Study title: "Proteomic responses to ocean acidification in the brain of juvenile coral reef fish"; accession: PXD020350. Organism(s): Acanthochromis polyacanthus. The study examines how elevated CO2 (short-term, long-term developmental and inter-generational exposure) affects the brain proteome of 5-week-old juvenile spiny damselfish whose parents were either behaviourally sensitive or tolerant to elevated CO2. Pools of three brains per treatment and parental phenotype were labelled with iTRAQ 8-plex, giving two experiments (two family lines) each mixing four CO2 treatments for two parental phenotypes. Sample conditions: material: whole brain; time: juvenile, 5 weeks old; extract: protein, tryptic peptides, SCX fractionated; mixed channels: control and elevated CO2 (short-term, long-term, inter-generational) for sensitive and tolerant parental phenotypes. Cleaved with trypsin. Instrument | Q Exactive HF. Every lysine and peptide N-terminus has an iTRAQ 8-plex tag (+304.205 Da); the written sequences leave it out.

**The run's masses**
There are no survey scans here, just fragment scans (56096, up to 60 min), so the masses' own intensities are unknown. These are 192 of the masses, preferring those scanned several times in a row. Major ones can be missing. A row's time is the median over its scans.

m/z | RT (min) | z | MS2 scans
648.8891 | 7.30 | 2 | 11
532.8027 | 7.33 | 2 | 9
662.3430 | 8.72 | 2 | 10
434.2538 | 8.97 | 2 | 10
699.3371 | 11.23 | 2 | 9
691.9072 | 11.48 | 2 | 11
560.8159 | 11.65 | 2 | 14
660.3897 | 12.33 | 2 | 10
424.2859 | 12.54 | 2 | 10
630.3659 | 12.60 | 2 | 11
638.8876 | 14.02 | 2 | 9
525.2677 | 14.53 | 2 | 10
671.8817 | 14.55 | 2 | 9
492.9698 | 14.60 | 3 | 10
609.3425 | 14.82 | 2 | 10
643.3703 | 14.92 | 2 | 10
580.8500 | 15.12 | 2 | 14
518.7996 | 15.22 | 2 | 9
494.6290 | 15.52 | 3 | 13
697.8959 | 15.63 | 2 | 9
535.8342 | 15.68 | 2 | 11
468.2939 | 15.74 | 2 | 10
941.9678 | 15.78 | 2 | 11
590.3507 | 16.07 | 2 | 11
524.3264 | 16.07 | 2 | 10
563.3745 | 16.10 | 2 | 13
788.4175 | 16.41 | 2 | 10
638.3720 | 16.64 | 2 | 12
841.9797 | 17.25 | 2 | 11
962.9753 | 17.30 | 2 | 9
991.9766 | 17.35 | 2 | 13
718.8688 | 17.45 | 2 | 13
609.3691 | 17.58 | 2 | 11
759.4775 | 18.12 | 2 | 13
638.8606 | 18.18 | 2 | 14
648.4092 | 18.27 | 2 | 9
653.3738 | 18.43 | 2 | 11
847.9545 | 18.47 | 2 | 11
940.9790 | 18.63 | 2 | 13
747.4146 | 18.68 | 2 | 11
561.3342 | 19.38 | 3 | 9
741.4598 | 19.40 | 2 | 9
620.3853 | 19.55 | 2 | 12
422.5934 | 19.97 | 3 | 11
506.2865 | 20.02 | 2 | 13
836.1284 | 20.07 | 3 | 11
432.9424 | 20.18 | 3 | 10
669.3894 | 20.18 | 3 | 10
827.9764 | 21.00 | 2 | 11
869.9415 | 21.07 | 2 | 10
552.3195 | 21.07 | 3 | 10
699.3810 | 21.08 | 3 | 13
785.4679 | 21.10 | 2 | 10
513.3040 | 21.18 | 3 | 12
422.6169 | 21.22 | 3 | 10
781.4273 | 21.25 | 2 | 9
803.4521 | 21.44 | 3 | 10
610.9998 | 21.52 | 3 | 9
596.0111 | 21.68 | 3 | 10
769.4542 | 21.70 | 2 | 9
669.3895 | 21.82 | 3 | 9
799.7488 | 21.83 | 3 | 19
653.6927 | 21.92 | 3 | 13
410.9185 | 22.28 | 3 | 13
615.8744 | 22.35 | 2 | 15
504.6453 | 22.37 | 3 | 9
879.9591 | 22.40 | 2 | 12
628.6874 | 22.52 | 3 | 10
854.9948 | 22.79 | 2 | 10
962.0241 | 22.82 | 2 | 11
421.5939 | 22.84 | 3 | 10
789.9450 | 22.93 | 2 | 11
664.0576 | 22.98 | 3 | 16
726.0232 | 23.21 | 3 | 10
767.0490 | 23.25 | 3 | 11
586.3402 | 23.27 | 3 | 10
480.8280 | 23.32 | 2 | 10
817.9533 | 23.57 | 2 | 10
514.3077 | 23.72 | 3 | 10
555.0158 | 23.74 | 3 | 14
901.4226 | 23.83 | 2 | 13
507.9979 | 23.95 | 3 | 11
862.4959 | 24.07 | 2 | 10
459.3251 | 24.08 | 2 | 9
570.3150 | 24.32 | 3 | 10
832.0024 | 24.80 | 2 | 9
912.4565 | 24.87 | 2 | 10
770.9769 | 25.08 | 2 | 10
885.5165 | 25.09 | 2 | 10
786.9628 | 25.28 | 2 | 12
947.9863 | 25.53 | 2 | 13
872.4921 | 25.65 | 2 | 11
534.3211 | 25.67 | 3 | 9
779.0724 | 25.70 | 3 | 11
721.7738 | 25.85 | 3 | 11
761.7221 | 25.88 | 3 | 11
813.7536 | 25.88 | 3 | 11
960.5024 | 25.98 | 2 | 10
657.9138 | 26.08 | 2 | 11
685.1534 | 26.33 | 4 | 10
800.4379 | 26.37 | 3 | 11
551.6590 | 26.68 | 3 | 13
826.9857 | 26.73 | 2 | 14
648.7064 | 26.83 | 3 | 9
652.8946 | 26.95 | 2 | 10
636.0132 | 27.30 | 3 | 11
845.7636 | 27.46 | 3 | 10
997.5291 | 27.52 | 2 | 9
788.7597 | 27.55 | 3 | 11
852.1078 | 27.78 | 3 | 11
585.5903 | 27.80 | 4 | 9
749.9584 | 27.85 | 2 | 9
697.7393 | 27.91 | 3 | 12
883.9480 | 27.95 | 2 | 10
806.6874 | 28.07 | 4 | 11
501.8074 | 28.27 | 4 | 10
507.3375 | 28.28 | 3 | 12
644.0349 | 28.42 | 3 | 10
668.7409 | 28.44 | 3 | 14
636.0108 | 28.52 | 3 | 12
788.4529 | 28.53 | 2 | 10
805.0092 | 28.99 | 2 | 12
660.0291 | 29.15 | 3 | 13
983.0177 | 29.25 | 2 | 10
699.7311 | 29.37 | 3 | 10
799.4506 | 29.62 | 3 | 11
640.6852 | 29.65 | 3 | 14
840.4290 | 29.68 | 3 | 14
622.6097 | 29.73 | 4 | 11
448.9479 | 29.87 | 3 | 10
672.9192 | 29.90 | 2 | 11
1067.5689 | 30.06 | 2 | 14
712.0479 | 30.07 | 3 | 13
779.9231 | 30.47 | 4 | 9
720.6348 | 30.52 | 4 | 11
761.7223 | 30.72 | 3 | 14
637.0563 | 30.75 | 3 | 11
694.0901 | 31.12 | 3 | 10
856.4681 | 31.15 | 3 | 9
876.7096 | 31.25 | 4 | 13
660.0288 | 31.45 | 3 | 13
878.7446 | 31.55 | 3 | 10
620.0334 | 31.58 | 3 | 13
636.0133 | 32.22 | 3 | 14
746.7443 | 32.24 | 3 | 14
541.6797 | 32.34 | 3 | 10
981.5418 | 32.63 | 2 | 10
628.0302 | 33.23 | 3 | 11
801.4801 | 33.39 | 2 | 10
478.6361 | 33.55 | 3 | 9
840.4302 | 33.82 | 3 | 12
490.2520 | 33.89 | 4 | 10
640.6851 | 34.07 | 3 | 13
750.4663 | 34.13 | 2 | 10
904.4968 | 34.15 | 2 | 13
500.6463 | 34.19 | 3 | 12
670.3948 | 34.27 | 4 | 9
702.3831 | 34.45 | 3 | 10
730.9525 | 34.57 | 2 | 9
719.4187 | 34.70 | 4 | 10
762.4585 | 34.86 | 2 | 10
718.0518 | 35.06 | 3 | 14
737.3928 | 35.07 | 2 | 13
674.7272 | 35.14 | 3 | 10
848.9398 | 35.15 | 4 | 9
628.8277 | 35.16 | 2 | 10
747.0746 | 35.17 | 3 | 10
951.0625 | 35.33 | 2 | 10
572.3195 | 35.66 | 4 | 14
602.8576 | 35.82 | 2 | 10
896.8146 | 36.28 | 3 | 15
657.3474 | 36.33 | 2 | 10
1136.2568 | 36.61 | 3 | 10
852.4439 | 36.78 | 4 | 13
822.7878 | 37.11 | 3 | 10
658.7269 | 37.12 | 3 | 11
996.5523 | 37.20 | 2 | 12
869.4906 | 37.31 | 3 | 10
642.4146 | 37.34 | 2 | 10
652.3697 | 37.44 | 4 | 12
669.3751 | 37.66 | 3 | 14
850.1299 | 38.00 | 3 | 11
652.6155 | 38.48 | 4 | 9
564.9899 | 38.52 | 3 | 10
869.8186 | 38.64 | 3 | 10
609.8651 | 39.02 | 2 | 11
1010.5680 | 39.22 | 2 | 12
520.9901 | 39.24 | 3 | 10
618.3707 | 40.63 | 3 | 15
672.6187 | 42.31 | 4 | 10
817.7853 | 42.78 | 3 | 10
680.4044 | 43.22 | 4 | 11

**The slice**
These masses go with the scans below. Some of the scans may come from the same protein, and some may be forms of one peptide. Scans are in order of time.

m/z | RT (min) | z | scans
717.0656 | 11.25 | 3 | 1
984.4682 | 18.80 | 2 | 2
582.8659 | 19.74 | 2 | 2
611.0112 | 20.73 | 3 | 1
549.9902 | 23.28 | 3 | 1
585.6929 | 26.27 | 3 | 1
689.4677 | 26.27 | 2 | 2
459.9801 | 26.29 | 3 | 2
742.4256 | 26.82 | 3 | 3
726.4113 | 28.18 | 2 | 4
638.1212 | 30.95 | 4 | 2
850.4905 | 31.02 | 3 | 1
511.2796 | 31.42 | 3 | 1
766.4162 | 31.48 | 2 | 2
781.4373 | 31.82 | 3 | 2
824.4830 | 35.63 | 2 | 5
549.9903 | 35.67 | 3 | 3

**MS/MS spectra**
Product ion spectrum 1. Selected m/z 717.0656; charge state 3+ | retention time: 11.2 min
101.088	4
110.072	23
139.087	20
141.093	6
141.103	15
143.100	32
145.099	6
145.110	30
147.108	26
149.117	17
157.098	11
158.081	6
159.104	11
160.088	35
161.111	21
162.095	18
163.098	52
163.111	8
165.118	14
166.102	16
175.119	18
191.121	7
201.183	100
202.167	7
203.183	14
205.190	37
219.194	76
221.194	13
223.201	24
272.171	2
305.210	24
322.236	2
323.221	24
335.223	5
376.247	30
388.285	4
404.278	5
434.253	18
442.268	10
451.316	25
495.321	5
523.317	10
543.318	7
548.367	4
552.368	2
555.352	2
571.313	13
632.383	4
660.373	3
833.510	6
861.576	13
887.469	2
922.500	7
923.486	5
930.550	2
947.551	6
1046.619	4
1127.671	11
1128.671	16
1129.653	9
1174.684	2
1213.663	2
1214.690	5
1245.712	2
Ion assignments: y1 +K 451.32, y4 +PER 833.51, y5 +N 947.55, y6 +V 1046.62, y7 +Q 1174.68, y8 +A 1245.71, b1 +A 376.25, b2 +F 523.32, b3 +H 660.37, a2 495.32, a3 632.38, immonium H 110.07, cleaved tag 305.21
First choice: AFHNEAQVNPERK isolated at M+1 (fairly high, 90%)
From: T-complex protein 1 subunit alpha (A0A3Q1EGI7)

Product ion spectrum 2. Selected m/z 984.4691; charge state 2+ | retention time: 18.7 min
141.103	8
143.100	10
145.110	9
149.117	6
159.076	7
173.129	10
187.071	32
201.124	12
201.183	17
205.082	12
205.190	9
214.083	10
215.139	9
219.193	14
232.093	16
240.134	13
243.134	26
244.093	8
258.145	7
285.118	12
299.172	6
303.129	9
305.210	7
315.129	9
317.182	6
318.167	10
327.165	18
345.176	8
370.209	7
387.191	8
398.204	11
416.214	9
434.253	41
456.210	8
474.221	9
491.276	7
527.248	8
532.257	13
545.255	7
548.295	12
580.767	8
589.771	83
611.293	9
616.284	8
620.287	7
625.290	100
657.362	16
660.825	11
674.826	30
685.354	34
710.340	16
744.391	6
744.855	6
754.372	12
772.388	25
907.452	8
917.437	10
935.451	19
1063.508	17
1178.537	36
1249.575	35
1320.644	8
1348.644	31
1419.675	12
Ion assignments: y2 +EG 205.08, y3 +L 318.17, y7 620.29, b1 +E 434.25, b2 +G 491.28, b3 +G 548.30, b4 +H 685.35, b5 +S 772.39, b6 +Y 935.45, b7 +Q 1063.51, b8 +D 1178.54, b8++ 589.77, b9 +A 1249.58, b9++ 625.29, b10 +V 1348.64, b10++ 674.83, b11 +A 1419.68, b11++ 710.34, y2-H2O 187.07, y4-H2O 387.19, b5-H2O 754.37, b6-H2O 917.44, b8-H2O++ 580.77, b9-H2O++ 616.28, b12-H2O++ 744.86, a4 657.36, a5 744.39, a6 907.45, a10 1320.64, internal-AS 159.08, internal-SL-CO 173.13, internal-SL 201.12, internal-SGS-H2O 214.08, internal-LE-CO 215.14, internal-SGS 232.09, internal-VAS-H2O 240.13, internal-LE 243.13, internal-QD 244.09, internal-VAS 258.15, internal-ASGS 303.13, internal-QDA 315.13, internal-SGSL 345.18, cleaved tag 305.21
First choice: EGGHSYQDAVASGSLEG (high, 99%)
From: T-complex protein 1 subunit alpha (A0A3Q1EGI7)

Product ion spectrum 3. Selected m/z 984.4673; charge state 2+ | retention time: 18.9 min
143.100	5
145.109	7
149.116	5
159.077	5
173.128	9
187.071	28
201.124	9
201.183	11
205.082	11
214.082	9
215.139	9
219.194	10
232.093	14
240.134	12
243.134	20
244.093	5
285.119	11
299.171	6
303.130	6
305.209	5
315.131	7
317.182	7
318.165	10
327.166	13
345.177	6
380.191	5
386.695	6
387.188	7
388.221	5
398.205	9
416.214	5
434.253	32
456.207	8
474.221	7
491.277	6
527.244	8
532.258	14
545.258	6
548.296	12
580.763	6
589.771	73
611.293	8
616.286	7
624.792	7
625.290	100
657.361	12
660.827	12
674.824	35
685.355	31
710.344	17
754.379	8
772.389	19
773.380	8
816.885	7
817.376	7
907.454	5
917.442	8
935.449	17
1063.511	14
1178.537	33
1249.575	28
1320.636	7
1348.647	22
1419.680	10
The same precursor as scan 2 and at about the same time. The peaks in common include scan 2's b9, b9++, b10, b10++, b11, b11++, y2 and y3.
Ion assignments: y2 +EG 205.08, y3 +L 318.17, b1 +E 434.25, b2 +G 491.28, b3 +G 548.30, b4 +H 685.36, b5 +S 772.39, b6 +Y 935.45, b7 +Q 1063.51, b8 +D 1178.54, b8++ 589.77, b9 +A 1249.58, b9++ 625.29, b10 +V 1348.65, b10++ 674.82, b11 +A 1419.68, b11++ 710.34, y2-H2O 187.07, y4-H2O 387.19, b5-H2O 754.38, b6-H2O 917.44, b8-H2O++ 580.76, b9-H2O++ 616.29, b14-H2O++ 816.89, b14-NH3++ 817.38, a4 657.36, a6 907.45, internal-AS 159.08, internal-SL-CO 173.13, internal-SL 201.12, internal-SGS-H2O 214.08, internal-LE-CO 215.14, internal-SGS 232.09, internal-LE 243.13, internal-QD 244.09, internal-ASGS 303.13, internal-QDA 315.13, internal-SGSL 345.18
First choice: EGGHSYQDAVASGSLEG (high, 99%)
From: T-complex protein 1 subunit alpha (A0A3Q1EGI7)

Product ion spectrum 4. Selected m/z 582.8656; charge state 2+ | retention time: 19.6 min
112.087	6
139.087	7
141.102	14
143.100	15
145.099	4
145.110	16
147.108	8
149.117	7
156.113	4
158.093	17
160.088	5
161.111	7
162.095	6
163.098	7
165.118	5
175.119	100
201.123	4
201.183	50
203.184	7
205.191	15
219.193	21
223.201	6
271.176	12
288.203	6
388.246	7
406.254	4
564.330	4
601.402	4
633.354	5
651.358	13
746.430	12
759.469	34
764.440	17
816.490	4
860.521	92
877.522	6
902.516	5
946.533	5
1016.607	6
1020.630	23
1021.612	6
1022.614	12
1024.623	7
Ion assignments: y1 +R 175.12, y2 +L 288.20, y5 +SII 601.40, y7 +SA 759.47, b1 +T 406.25, b3 +SA 564.33, b4 +S 651.36, b5 +I 764.44, b6 +I 877.52, y1-NH3 158.09, y2-NH3 271.18, b4-H2O 633.35, b5-H2O 746.43, immonium R-NH3 112.09
First choice: TSASIILR (high, 99%)
From: T-complex protein 1 subunit alpha (A0A3Q1EGI7)

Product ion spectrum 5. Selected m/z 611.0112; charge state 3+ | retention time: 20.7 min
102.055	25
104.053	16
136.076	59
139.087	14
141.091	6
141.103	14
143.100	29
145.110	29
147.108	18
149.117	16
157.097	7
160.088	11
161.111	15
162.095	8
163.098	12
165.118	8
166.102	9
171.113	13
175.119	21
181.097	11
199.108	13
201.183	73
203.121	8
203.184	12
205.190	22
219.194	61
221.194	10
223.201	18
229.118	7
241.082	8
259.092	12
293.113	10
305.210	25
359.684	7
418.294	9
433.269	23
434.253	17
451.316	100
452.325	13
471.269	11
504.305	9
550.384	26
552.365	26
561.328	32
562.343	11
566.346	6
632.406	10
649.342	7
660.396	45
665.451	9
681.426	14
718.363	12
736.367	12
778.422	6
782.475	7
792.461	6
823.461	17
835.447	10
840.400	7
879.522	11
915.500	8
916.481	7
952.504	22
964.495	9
Ion assignments: y1 +K 451.32, y2 +V 550.38, y3 +M 681.43, y4 +T 782.48, y5 +P 879.52, b1 +Q 433.27, b2 +A 504.31, b3 +G 561.33, b4 +V 660.40, b5 +Y 823.46, b6 +E 952.50, a4 632.41, immonium E 102.06, immonium M 104.05, immonium Y 136.08, cleaved tag 305.21
First choice: QAGVYEPTMVK (high, 99%)
From: T-complex protein 1 subunit alpha (A0A3Q1EGI7)

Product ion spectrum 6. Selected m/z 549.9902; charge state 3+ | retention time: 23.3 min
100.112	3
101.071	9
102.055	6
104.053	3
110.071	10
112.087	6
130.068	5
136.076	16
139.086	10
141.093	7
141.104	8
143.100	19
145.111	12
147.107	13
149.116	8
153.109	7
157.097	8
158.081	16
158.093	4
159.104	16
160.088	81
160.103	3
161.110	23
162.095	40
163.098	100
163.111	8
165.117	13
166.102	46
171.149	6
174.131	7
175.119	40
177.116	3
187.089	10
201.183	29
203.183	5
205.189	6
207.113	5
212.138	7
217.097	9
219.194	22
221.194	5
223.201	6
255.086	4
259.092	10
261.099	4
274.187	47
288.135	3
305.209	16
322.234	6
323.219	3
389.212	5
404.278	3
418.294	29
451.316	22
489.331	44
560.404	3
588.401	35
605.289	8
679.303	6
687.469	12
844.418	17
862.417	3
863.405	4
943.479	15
Ion assignments: y1 +R 175.12, y2 +V 274.19, y3 +D 389.21, y5 +TD 605.29, y8 +GTV 862.42, b1 +I 418.29, b2 +A 489.33, b3 +V 588.40, b4 +V 687.47, y1-NH3 158.09, y8-H2O 844.42, y9-H2O 943.48, a3 560.40, immonium R-NH3 112.09, cleaved tag 305.21
First choice: IAVVVGTVTDDVR (high, 99%)
From: Ribosomal protein L18 (A0A3Q1FND5)

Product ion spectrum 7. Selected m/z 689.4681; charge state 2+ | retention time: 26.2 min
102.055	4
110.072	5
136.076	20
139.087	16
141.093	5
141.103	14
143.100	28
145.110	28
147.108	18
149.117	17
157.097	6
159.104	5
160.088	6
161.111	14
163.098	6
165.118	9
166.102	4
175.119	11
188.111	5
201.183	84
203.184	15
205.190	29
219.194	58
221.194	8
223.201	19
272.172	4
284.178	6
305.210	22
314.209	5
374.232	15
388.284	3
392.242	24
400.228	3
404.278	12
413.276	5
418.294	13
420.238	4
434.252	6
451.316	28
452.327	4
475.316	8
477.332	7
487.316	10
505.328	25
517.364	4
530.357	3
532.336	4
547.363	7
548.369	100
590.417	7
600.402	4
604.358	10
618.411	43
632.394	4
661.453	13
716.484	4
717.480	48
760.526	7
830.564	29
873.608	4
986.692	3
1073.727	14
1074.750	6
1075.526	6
Ion assignments: y1 +K 451.32, y2 +P 548.37, y3 +I 661.45, y4 +V 760.53, y5 +L 873.61, y6 +L 986.69, b1 +S 392.24, b2 +L 505.33, b3 +L 618.41, b4 +V 717.48, b5 +I 830.56, y2-H2O 530.36, b2-H2O 487.32, b3-H2O 600.40, a2 477.33, a3 590.42, cleaved tag 305.21
First choice: SLLVIPK (high, 98%)
From: T-complex protein 1 subunit alpha (A0A3Q1EGI7)

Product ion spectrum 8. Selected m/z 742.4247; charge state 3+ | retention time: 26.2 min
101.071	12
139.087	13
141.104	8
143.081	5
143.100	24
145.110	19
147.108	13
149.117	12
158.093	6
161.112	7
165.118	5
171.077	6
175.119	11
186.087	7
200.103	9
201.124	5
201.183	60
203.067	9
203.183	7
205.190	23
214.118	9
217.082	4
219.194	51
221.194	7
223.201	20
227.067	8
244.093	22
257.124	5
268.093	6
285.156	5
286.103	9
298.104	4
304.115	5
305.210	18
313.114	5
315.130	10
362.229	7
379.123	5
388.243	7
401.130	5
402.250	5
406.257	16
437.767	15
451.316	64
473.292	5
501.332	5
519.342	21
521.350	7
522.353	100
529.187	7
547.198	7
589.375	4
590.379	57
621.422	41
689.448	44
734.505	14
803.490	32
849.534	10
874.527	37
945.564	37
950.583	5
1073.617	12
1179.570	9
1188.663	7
Ion assignments: y1 +K 451.32, y2 +A 522.35, y3 +V 621.42, y4 +L 734.51, y5 +D 849.53, y6 +T 950.58, b1 +T 406.26, b2 +L 519.34, b3 +A 590.38, b4 +V 689.45, b5 +N 803.49, b6 +A 874.53, b7 +A 945.56, b8 +Q 1073.62, b2-H2O 501.33, internal-AA 143.08, internal-NA-CO 158.09, internal-NA 186.09, internal-AQ 200.10, internal-DS 203.07, internal-VN 214.12, internal-TD 217.08, internal-QD 244.09, internal-NAA 257.12, internal-AVN 285.16, internal-DST-H2O 286.10, internal-DST 304.12, internal-AQD 315.13, immonium Q 101.07, cleaved tag 305.21
First choice: TLAVNAAQDSTDLVAK (high, 99%)
From: T-complex protein 1 subunit alpha (A0A3Q1EGI7)

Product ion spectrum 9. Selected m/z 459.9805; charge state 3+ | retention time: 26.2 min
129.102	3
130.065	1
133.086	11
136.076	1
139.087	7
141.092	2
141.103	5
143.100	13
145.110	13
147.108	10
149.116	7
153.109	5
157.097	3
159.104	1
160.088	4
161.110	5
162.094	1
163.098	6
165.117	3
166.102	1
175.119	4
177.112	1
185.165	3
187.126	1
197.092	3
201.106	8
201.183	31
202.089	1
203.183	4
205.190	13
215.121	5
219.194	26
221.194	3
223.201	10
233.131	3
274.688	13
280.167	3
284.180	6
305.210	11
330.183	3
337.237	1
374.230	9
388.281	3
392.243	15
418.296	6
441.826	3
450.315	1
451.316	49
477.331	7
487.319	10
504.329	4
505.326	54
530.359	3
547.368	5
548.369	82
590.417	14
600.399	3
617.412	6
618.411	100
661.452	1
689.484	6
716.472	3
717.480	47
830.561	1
Same neutral mass as scan 7, in a different charge state and at about the same time. Recurring here: that scan's b1, b2, b3, b4, b5, y1, y2 and y3.
Ion assignments: y1 +K 451.32, y2 +P 548.37, y2++ 274.69, y3 +I 661.45, b1 +S 392.24, b2 +L 505.33, b3 +L 618.41, b4 +V 717.48, b5 +I 830.56, y2-H2O 530.36, b2-H2O 487.32, b3-H2O 600.40, a2 477.33, a3 590.42, a4 689.48, cleaved tag 305.21
First choice: SLLVIPK (high, 98%)
From: T-complex protein 1 subunit alpha (A0A3Q1EGI7)

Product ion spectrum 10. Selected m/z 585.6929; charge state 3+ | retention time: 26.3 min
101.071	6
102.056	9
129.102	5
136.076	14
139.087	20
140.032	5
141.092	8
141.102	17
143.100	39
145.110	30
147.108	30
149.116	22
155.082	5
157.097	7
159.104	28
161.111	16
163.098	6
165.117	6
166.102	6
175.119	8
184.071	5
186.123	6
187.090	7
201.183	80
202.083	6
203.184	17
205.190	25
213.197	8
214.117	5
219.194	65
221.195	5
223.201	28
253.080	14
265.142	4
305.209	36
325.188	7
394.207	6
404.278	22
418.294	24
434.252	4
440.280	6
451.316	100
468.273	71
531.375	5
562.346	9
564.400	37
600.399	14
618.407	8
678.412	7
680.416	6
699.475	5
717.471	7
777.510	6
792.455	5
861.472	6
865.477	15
Ion assignments: y1 +K 451.32, y2 +L 564.40, y4 +NV 777.51, b1 +Y 468.27, b3 +PI 678.41, b4 +N 792.46, b5-H2O 861.47, a1 440.28, internal-PIN 325.19, immonium Y 136.08, cleaved tag 305.21
First choice: YPINSVNVLK (high, 99%)
From: T-complex protein 1 subunit alpha (A0A3Q1EGI7)

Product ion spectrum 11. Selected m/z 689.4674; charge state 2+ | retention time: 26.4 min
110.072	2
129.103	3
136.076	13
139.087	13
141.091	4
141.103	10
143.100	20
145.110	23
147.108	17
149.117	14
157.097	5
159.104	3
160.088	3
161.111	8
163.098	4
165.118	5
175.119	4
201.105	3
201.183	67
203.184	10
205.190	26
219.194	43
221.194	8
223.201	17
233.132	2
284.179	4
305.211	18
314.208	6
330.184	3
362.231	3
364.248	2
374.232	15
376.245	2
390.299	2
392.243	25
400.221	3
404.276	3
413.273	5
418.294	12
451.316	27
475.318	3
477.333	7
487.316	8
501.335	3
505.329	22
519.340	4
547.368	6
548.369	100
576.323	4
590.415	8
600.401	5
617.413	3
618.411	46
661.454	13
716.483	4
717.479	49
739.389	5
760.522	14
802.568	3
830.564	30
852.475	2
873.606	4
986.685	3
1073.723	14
The same neutral mass as scan 9, at another charge and at about the same time. The peaks in common include that scan's b1, b2, b3, b4, b5, y1, y2 and y3.
Ion assignments: y1 +K 451.32, y2 +P 548.37, y3 +I 661.45, y4 +V 760.52, y5 +L 873.61, y6 +L 986.69, b1 +S 392.24, b2 +L 505.33, b3 +L 618.41, b4 +V 717.48, b5 +I 830.56, b2-H2O 487.32, b3-H2O 600.40, a1 364.25, a2 477.33, a3 590.42, a5 802.57, cleaved tag 305.21
First choice: SLLVIPK (high, 98%)
From: T-complex protein 1 subunit alpha (A0A3Q1EGI7)

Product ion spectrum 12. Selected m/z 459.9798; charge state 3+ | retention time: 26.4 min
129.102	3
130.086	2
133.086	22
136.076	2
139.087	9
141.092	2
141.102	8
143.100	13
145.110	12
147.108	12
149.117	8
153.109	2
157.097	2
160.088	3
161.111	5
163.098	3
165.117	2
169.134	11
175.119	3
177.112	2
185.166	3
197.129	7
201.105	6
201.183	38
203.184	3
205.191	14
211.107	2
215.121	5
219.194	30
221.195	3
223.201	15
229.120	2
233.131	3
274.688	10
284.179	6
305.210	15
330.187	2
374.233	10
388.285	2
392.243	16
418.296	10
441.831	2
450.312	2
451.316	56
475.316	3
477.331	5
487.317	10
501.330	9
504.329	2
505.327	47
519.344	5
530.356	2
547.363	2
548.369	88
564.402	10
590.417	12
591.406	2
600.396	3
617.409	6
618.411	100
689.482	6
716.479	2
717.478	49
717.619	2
The same precursor as scan 9 and at about the same time. Shared peaks include scan 9's b1, b2, b3, b4, y1, y2 and y2++.
Ion assignments: y1 +K 451.32, y2 +P 548.37, y2++ 274.69, b1 +S 392.24, b2 +L 505.33, b3 +L 618.41, b4 +V 717.48, y2-H2O 530.36, b2-H2O 487.32, b3-H2O 600.40, a2 477.33, a3 590.42, a4 689.48, cleaved tag 305.21
First choice: SLLVIPK (high, 98%)
From: T-complex protein 1 subunit alpha (A0A3Q1EGI7)

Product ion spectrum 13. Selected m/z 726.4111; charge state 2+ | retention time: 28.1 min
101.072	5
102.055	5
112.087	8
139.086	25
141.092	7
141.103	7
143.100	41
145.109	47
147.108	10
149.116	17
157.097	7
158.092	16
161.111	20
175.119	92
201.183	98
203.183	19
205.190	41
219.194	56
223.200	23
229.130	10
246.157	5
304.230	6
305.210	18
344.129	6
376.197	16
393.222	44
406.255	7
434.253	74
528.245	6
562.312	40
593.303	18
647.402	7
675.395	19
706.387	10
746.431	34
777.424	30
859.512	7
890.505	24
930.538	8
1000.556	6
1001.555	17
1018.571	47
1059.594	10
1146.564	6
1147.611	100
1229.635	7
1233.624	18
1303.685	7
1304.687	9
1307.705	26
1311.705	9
Ion assignments: y1 +R 175.12, y2 +A 246.16, y3 +F 393.22, y5 +AE 593.30, y6 +I 706.39, y7 +A 777.42, y8 +L 890.51, y9 +Q 1018.57, b1 +E 434.25, b2 +Q 562.31, b3 +L 675.40, b4 +A 746.43, b5 +I 859.51, b7 +AE 1059.59, y1-NH3 158.09, y2-NH3 229.13, y3-NH3 376.20, y9-H2O 1000.56, a1 406.26, a3 647.40, immonium Q 101.07, immonium E 102.06, immonium R-NH3 112.09, cleaved tag 305.21
First choice: EQLAIAEFAR (high, 99%)
From: T-complex protein 1 subunit alpha (A0A3Q1EGI7)

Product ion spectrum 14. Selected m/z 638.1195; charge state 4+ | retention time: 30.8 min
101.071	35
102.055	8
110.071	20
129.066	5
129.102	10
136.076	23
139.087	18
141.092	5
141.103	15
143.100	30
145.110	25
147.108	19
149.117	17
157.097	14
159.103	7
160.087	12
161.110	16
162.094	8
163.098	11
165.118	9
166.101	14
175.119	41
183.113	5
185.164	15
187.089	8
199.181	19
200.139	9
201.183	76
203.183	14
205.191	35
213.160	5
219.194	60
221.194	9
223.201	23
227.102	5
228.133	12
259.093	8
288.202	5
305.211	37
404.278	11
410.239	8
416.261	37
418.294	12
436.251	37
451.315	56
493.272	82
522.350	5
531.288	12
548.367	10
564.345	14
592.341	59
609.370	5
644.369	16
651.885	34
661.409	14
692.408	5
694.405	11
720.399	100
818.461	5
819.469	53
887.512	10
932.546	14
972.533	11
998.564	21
Ion assignments: y1 +R 175.12, y2 +I 288.20, y3 +Q 416.26, y4 +D 531.29, y5 +L 644.37, y8++ +PEK 651.89, b1 +M 436.25, b2 +G 493.27, b3 +V 592.34, b4 +Q 720.40, b5 +V 819.47, b6 +I 932.55, a3 564.35, a4 692.41, internal-PEKLD 887.51, immonium Q 101.07, immonium E 102.06, cleaved tag 305.21
First choice: MGVQVIISDPEKLDQIR (high, 99%)
From: T-complex protein 1 subunit alpha (A0A3Q1EGI7)

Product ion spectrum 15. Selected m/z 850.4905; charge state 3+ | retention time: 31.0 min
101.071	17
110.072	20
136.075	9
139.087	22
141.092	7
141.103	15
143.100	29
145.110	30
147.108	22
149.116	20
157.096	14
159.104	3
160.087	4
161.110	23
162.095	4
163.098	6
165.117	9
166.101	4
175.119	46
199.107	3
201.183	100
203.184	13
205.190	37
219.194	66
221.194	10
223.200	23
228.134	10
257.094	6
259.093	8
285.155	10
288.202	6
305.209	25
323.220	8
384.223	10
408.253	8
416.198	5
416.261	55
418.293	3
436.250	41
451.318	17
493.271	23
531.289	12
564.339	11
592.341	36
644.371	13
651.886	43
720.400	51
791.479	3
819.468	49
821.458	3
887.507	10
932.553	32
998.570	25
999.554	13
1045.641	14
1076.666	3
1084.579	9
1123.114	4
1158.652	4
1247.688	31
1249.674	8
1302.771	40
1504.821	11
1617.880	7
The same neutral mass as scan 14, in a different charge state and at about the same time. Recurring here: scan 14's b5, b6, y1, y2, y3, y4, y5 and y8++.
Ion assignments: y1 +R 175.12, y2 +I 288.20, y3 +Q 416.26, y4 +D 531.29, y5 +L 644.37, y6 +K 1076.67, y8 +PE 1302.77, y8++ 651.89, y10 +SD 1504.82, b1 +M 436.25, b2 +G 493.27, b3 +V 592.34, b4 +Q 720.40, b5 +V 819.47, b6 +I 932.55, b7 +I 1045.64, b9 +SD 1247.69, b15-NH3++ 1123.11, a1 408.25, a3 564.34, internal-GV 157.10, internal-VQ 228.13, internal-GVQ 285.16, internal-GVQV 384.22, internal-PEKLD 887.51, immonium Q 101.07, cleaved tag 305.21
First choice: MGVQVIISDPEKLDQIR (high, 99%)
From: T-complex protein 1 subunit alpha (A0A3Q1EGI7)

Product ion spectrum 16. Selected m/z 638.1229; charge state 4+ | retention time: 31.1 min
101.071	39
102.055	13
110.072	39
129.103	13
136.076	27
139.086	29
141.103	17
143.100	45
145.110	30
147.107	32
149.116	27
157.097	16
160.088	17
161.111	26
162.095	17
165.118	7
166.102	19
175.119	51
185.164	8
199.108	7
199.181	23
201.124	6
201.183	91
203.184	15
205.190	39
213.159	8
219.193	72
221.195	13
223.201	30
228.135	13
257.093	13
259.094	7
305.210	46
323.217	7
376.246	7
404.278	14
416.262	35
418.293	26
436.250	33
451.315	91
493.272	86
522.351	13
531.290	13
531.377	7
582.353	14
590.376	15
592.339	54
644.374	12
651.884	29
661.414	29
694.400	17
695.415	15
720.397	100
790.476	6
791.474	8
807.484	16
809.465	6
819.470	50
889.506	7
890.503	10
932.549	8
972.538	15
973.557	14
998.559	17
The same neutral mass as scan 15, in a different charge state and at about the same time. Shared peaks include scan 15's b4, b5, b6, y1, y3, y4, y5 and y8++.
Ion assignments: y1 +R 175.12, y3 +QI 416.26, y4 +D 531.29, y5 +L 644.37, y8++ +PEK 651.88, y11++ +ISD 809.47, b1 +M 436.25, b2 +G 493.27, b3 +V 592.34, b4 +Q 720.40, b5 +V 819.47, b6 +I 932.55, a5 791.47, internal-KLD 661.41, immonium Q 101.07, immonium E 102.06, cleaved tag 305.21
First choice: MGVQVIISDPEKLDQIR (fairly high, 90%)
From: T-complex protein 1 subunit alpha (A0A3Q1EGI7)

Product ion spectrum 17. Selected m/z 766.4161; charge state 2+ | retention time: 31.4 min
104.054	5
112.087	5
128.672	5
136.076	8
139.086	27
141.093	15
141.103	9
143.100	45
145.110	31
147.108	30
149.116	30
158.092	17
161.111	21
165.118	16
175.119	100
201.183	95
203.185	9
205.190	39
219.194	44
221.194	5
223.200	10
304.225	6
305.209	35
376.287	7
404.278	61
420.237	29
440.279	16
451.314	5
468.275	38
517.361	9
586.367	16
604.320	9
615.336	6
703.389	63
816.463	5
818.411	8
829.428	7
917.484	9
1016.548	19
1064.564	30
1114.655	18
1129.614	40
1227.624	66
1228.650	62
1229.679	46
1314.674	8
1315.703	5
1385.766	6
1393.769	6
Ion assignments: y1 +R 175.12, y6 604.32, y7 +V 703.39, y8 +D 818.41, y9 +V 917.48, y10 +F 1064.56, b1 +Y 468.28, b2 +F 615.34, b4 +VD 829.43, y1-NH3 158.09, a1 440.28, immonium M 104.05, immonium R-NH3 112.09, immonium Y 136.08, cleaved tag 305.21
First choice: YFVDVGAMAVR (high, 99%)
From: T-complex protein 1 subunit alpha (A0A3Q1EGI7)

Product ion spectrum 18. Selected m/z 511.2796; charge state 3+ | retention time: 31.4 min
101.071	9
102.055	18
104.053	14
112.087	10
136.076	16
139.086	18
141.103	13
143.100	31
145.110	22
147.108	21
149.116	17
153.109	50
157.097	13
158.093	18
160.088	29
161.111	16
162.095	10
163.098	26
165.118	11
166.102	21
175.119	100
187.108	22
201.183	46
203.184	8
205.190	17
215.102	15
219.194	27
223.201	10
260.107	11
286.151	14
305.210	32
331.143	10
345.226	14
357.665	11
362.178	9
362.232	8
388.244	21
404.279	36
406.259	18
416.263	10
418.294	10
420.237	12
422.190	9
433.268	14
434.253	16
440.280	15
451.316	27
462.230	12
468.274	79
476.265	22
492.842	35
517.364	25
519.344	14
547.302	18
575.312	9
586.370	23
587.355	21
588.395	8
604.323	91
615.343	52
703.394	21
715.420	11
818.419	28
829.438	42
The same neutral mass as scan 17, in a different charge state and at about the same time. The peaks in common include scan 17's b1, b2, b4, y1, y6, y7 and y8.
Ion assignments: y1 +R 175.12, y3 +AV 345.23, y4 +M 476.27, y5 +A 547.30, y6 +G 604.32, y7 +V 703.39, y8 +D 818.42, b1 +Y 468.27, b2 +F 615.34, b4 +VD 829.44, y1-NH3 158.09, a1 440.28, internal-GAM 260.11, internal-GAMA 331.14, immonium M 104.05, immonium R-NH3 112.09, immonium Y 136.08, cleaved tag 305.21
First choice: YFVDVGAMAVR (high, 99%)
From: T-complex protein 1 subunit alpha (A0A3Q1EGI7)

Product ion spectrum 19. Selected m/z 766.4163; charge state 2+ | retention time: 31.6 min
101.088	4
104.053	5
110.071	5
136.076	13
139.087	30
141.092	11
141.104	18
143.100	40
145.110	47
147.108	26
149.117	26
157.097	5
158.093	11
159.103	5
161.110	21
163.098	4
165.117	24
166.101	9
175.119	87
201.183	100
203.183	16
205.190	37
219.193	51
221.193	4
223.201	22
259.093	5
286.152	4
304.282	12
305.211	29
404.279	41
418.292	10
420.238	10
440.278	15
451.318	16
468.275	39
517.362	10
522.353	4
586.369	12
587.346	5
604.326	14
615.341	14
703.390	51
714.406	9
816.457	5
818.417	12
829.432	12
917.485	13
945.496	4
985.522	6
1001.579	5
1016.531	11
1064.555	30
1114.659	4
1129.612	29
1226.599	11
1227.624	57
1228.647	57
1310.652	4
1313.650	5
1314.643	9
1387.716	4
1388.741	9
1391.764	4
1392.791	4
Same precursor as scan 17 and at about the same time. Recurring here: that scan's b2, b4, y1, y6, y7, y8, y9 and y10.
Ion assignments: y1 +R 175.12, y6 604.33, y7 +V 703.39, y8 +D 818.42, y9 +V 917.49, y10 +F 1064.56, b1 +Y 468.28, b2 +F 615.34, b3 +V 714.41, b4 +D 829.43, b6 +VG 985.52, y1-NH3 158.09, a1 440.28, a2 587.35, immonium M 104.05, immonium Y 136.08, cleaved tag 305.21
First choice: YFVDVGAMAVR (high, 99%)
From: T-complex protein 1 subunit alpha (A0A3Q1EGI7)
Probably co-isolated: VLAETEGILQR (2+, m/z 766.95): b2 517.36, y5 586.37, y7 816.46, y8 945.50, y9 1016.53, y10 1129.61

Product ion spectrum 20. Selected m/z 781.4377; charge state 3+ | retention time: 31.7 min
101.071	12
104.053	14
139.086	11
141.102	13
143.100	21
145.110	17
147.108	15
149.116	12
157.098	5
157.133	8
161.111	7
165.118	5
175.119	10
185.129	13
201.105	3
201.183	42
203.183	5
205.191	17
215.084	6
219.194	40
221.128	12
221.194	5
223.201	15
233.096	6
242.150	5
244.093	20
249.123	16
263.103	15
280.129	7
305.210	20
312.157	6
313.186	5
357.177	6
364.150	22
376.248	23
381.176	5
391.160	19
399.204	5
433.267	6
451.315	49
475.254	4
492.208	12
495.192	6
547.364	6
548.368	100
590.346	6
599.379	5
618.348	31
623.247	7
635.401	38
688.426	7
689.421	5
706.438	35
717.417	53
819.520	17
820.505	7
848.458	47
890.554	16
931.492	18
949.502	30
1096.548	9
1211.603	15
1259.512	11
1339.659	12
Ion assignments: y1 +K 451.32, y2 +P 548.37, y3 +S 635.40, y4 +A 706.44, y5 +L 819.52, y6 +A 890.55, b1 +A 376.25, b2 +G 433.27, b4 +GQ 618.35, b5 +V 717.42, b6 +M 848.46, b7 +T 949.50, b9 +FD 1211.60, b10 +Q 1339.66, y4-H2O 688.43, b7-H2O 931.49, a5 689.42, internal-LA-CO 157.13, internal-LA 185.13, internal-MT-H2O 215.08, internal-TF-CO 221.13, internal-MT 233.10, internal-QL 242.15, internal-DQ 244.09, internal-TF 249.12, internal-FD 263.10, internal-QLA 313.19, internal-DQL 357.18, internal-TFD 364.15, internal-FDQ 391.16, internal-TFDQ 492.21, internal-MTFD 495.19, immonium Q 101.07, immonium M 104.05, cleaved tag 305.21
First choice: AGGQVMTFDQLALASPK (high, 99%)
From: Ribosomal protein L18 (A0A3Q1FND5)

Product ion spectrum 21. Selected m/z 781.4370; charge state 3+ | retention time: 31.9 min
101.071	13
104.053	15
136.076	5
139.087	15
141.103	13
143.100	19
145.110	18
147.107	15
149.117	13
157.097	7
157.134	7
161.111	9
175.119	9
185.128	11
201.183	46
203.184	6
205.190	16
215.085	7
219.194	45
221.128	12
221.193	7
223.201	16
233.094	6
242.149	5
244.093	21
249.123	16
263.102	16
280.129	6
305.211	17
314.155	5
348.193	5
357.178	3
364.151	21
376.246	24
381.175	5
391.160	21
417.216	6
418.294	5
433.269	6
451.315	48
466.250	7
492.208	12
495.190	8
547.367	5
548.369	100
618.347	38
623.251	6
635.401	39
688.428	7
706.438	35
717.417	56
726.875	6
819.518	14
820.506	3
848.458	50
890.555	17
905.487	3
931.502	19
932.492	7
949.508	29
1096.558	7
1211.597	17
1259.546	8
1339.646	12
Same precursor as scan 20 and at about the same time. Shared peaks include scan 20's b9, b10, y1, y2, y3, y4, y5 and y6.
Ion assignments: y1 +K 451.32, y2 +P 548.37, y3 +S 635.40, y4 +A 706.44, y5 +L 819.52, y6 +A 890.56, b1 +A 376.25, b2 +G 433.27, b4 +GQ 618.35, b5 +V 717.42, b6 +M 848.46, b7 +T 949.51, b8 +F 1096.56, b9 +D 1211.60, b10 +Q 1339.65, y4-H2O 688.43, b7-H2O 931.50, internal-LA-CO 157.13, internal-LA 185.13, internal-MT-H2O 215.09, internal-TF-CO 221.13, internal-MT 233.09, internal-QL 242.15, internal-DQ 244.09, internal-TF 249.12, internal-FD 263.10, internal-DQL 357.18, internal-TFD 364.15, internal-FDQ 391.16, internal-TFDQ 492.21, internal-MTFD 495.19, immonium Q 101.07, immonium M 104.05, cleaved tag 305.21
First choice: AGGQVMTFDQLALASPK (high, 99%)
From: Ribosomal protein L18 (A0A3Q1FND5)

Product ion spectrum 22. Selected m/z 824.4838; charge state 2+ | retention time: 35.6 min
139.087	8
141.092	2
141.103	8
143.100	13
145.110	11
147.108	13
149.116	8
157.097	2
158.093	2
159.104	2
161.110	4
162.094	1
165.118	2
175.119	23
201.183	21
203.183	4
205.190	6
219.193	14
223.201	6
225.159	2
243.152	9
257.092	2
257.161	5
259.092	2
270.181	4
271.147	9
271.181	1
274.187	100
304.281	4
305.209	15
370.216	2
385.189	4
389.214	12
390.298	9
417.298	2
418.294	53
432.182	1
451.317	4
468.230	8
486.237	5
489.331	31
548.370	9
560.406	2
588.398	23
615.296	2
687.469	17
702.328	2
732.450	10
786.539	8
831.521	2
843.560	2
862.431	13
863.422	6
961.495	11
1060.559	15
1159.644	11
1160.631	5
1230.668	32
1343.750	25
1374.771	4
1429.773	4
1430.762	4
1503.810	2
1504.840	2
The same neutral mass as scan 6, in a different charge state, but 12 min later. Shared peaks include scan 6's b1, b2, b3, b4, y1, y2, y3 and y8.
Ion assignments: y1 +R 175.12, y2 +V 274.19, y3 +D 389.21, y8 862.43, y9 +V 961.50, y10 +V 1060.56, y11 +V 1159.64, y12 +A 1230.67, b1 +I 418.29, b2 +A 489.33, b3 +V 588.40, b4 +V 687.47, b5 +V 786.54, b6 +G 843.56, b11 1374.77, y1-NH3 158.09, y2-NH3 257.16, y4-H2O 486.24, a1 390.30, a3 560.41, internal-VG 157.10, internal-AVV 270.18, cleaved tag 305.21
First choice: IAVVVGTVTDDVR (high, 99%)
From: Ribosomal protein L18 (A0A3Q1FND5)

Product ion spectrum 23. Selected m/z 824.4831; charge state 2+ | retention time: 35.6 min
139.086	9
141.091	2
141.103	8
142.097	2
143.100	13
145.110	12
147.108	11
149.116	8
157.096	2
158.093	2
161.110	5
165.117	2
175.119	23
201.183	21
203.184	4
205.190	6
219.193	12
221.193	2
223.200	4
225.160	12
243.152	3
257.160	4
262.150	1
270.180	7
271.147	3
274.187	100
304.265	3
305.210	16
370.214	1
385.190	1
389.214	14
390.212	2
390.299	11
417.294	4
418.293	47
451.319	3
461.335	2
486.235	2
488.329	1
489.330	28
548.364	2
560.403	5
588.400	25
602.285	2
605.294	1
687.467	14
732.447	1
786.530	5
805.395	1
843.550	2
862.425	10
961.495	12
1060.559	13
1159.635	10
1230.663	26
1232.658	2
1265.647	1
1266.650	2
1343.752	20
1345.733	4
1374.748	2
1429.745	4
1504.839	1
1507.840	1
Same precursor as scan 22 and at about the same time. The peaks in common include that scan's y1, y2, y3, y8, y9, y10, y11 and y12.
Ion assignments: y1 +R 175.12, y2 +V 274.19, y3 +D 389.21, y5 +TD 605.29, y7 +TV 805.40, y8 +G 862.43, y9 +V 961.50, y10 +V 1060.56, y11 +V 1159.64, y12 +A 1230.66, b1 +I 418.29, b2 +A 489.33, b3 +V 588.40, b4 +V 687.47, b5 +V 786.53, b6 +G 843.55, y1-NH3 158.09, y2-NH3 257.16, y4-H2O 486.24, a1 390.30, a2 461.34, a3 560.40, internal-VG 157.10, internal-AVV 270.18, cleaved tag 305.21
First choice: IAVVVGTVTDDVR (high, 99%)
From: Ribosomal protein L18 (A0A3Q1FND5)

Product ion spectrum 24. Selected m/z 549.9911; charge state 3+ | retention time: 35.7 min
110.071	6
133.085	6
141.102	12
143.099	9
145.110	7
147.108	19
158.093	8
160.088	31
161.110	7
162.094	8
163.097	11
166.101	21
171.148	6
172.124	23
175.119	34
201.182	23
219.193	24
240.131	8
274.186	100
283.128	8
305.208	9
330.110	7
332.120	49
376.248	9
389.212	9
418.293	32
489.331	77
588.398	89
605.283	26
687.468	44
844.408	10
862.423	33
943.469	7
The same neutral mass as scan 23, in a different charge state and at about the same time. Recurring here: scan 23's b2, b3, b4, y1, y2, y3, y5 and y8.
Ion assignments: y1 +R 175.12, y2 +V 274.19, y3 +D 389.21, y5 +TD 605.28, y8 +GTV 862.42, b1 +I 418.29, b2 +A 489.33, b3 +V 588.40, b4 +V 687.47, y1-NH3 158.09, y8-H2O 844.41, y9-H2O 943.47, cleaved tag 305.21
First choice: IAVVVGTVTDDVR (high, 99%)
From: Ribosomal protein L18 (A0A3Q1FND5)

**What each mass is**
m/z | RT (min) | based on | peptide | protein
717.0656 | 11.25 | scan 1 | AFHNEAQVNPERK isolated at M+1 | T-complex protein 1 subunit alpha (A0A3Q1EGI7)
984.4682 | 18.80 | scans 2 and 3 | EGGHSYQDAVASGSLEG | T-complex protein 1 subunit alpha (A0A3Q1EGI7)
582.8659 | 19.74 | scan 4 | TSASIILR | T-complex protein 1 subunit alpha (A0A3Q1EGI7)
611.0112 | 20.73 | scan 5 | QAGVYEPTMVK | T-complex protein 1 subunit alpha (A0A3Q1EGI7)
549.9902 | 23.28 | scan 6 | IAVVVGTVTDDVR | Ribosomal protein L18 (A0A3Q1FND5)
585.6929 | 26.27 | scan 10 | YPINSVNVLK | T-complex protein 1 subunit alpha (A0A3Q1EGI7)
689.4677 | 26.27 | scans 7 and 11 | SLLVIPK | T-complex protein 1 subunit alpha (A0A3Q1EGI7)
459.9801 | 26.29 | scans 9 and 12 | SLLVIPK | T-complex protein 1 subunit alpha (A0A3Q1EGI7)
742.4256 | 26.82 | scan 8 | TLAVNAAQDSTDLVAK | T-complex protein 1 subunit alpha (A0A3Q1EGI7)
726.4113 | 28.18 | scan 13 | EQLAIAEFAR | T-complex protein 1 subunit alpha (A0A3Q1EGI7)
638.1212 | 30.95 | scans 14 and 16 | MGVQVIISDPEKLDQIR | T-complex protein 1 subunit alpha (A0A3Q1EGI7)
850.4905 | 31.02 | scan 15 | MGVQVIISDPEKLDQIR | T-complex protein 1 subunit alpha (A0A3Q1EGI7)
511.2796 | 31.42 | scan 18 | YFVDVGAMAVR | T-complex protein 1 subunit alpha (A0A3Q1EGI7)
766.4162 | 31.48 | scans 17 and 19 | YFVDVGAMAVR | T-complex protein 1 subunit alpha (A0A3Q1EGI7)
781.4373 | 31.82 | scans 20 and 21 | AGGQVMTFDQLALASPK | Ribosomal protein L18 (A0A3Q1FND5)
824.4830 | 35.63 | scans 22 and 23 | IAVVVGTVTDDVR | Ribosomal protein L18 (A0A3Q1FND5)
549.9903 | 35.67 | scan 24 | IAVVVGTVTDDVR | Ribosomal protein L18 (A0A3Q1FND5)

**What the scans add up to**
- Scans 1, 2, 3, 4, 5, 7, 8, 9, 10, 11, 12, 13, 14, 15, 16, 17, 18 and 19: 10 peptides of T-complex protein 1 subunit alpha (A0A3Q1EGI7). These scans cover residues 193-202, 251-267, 302-312, 374-381, 437-469, 472-484, 503-513 and 542-558 of its 558 residues.
- Scans 6, 20, 21, 22, 23 and 24: 2 peptides of Ribosomal protein L18 (A0A3Q1FND5). These scans cover residues 157-169 and 194-210 of its 266 residues.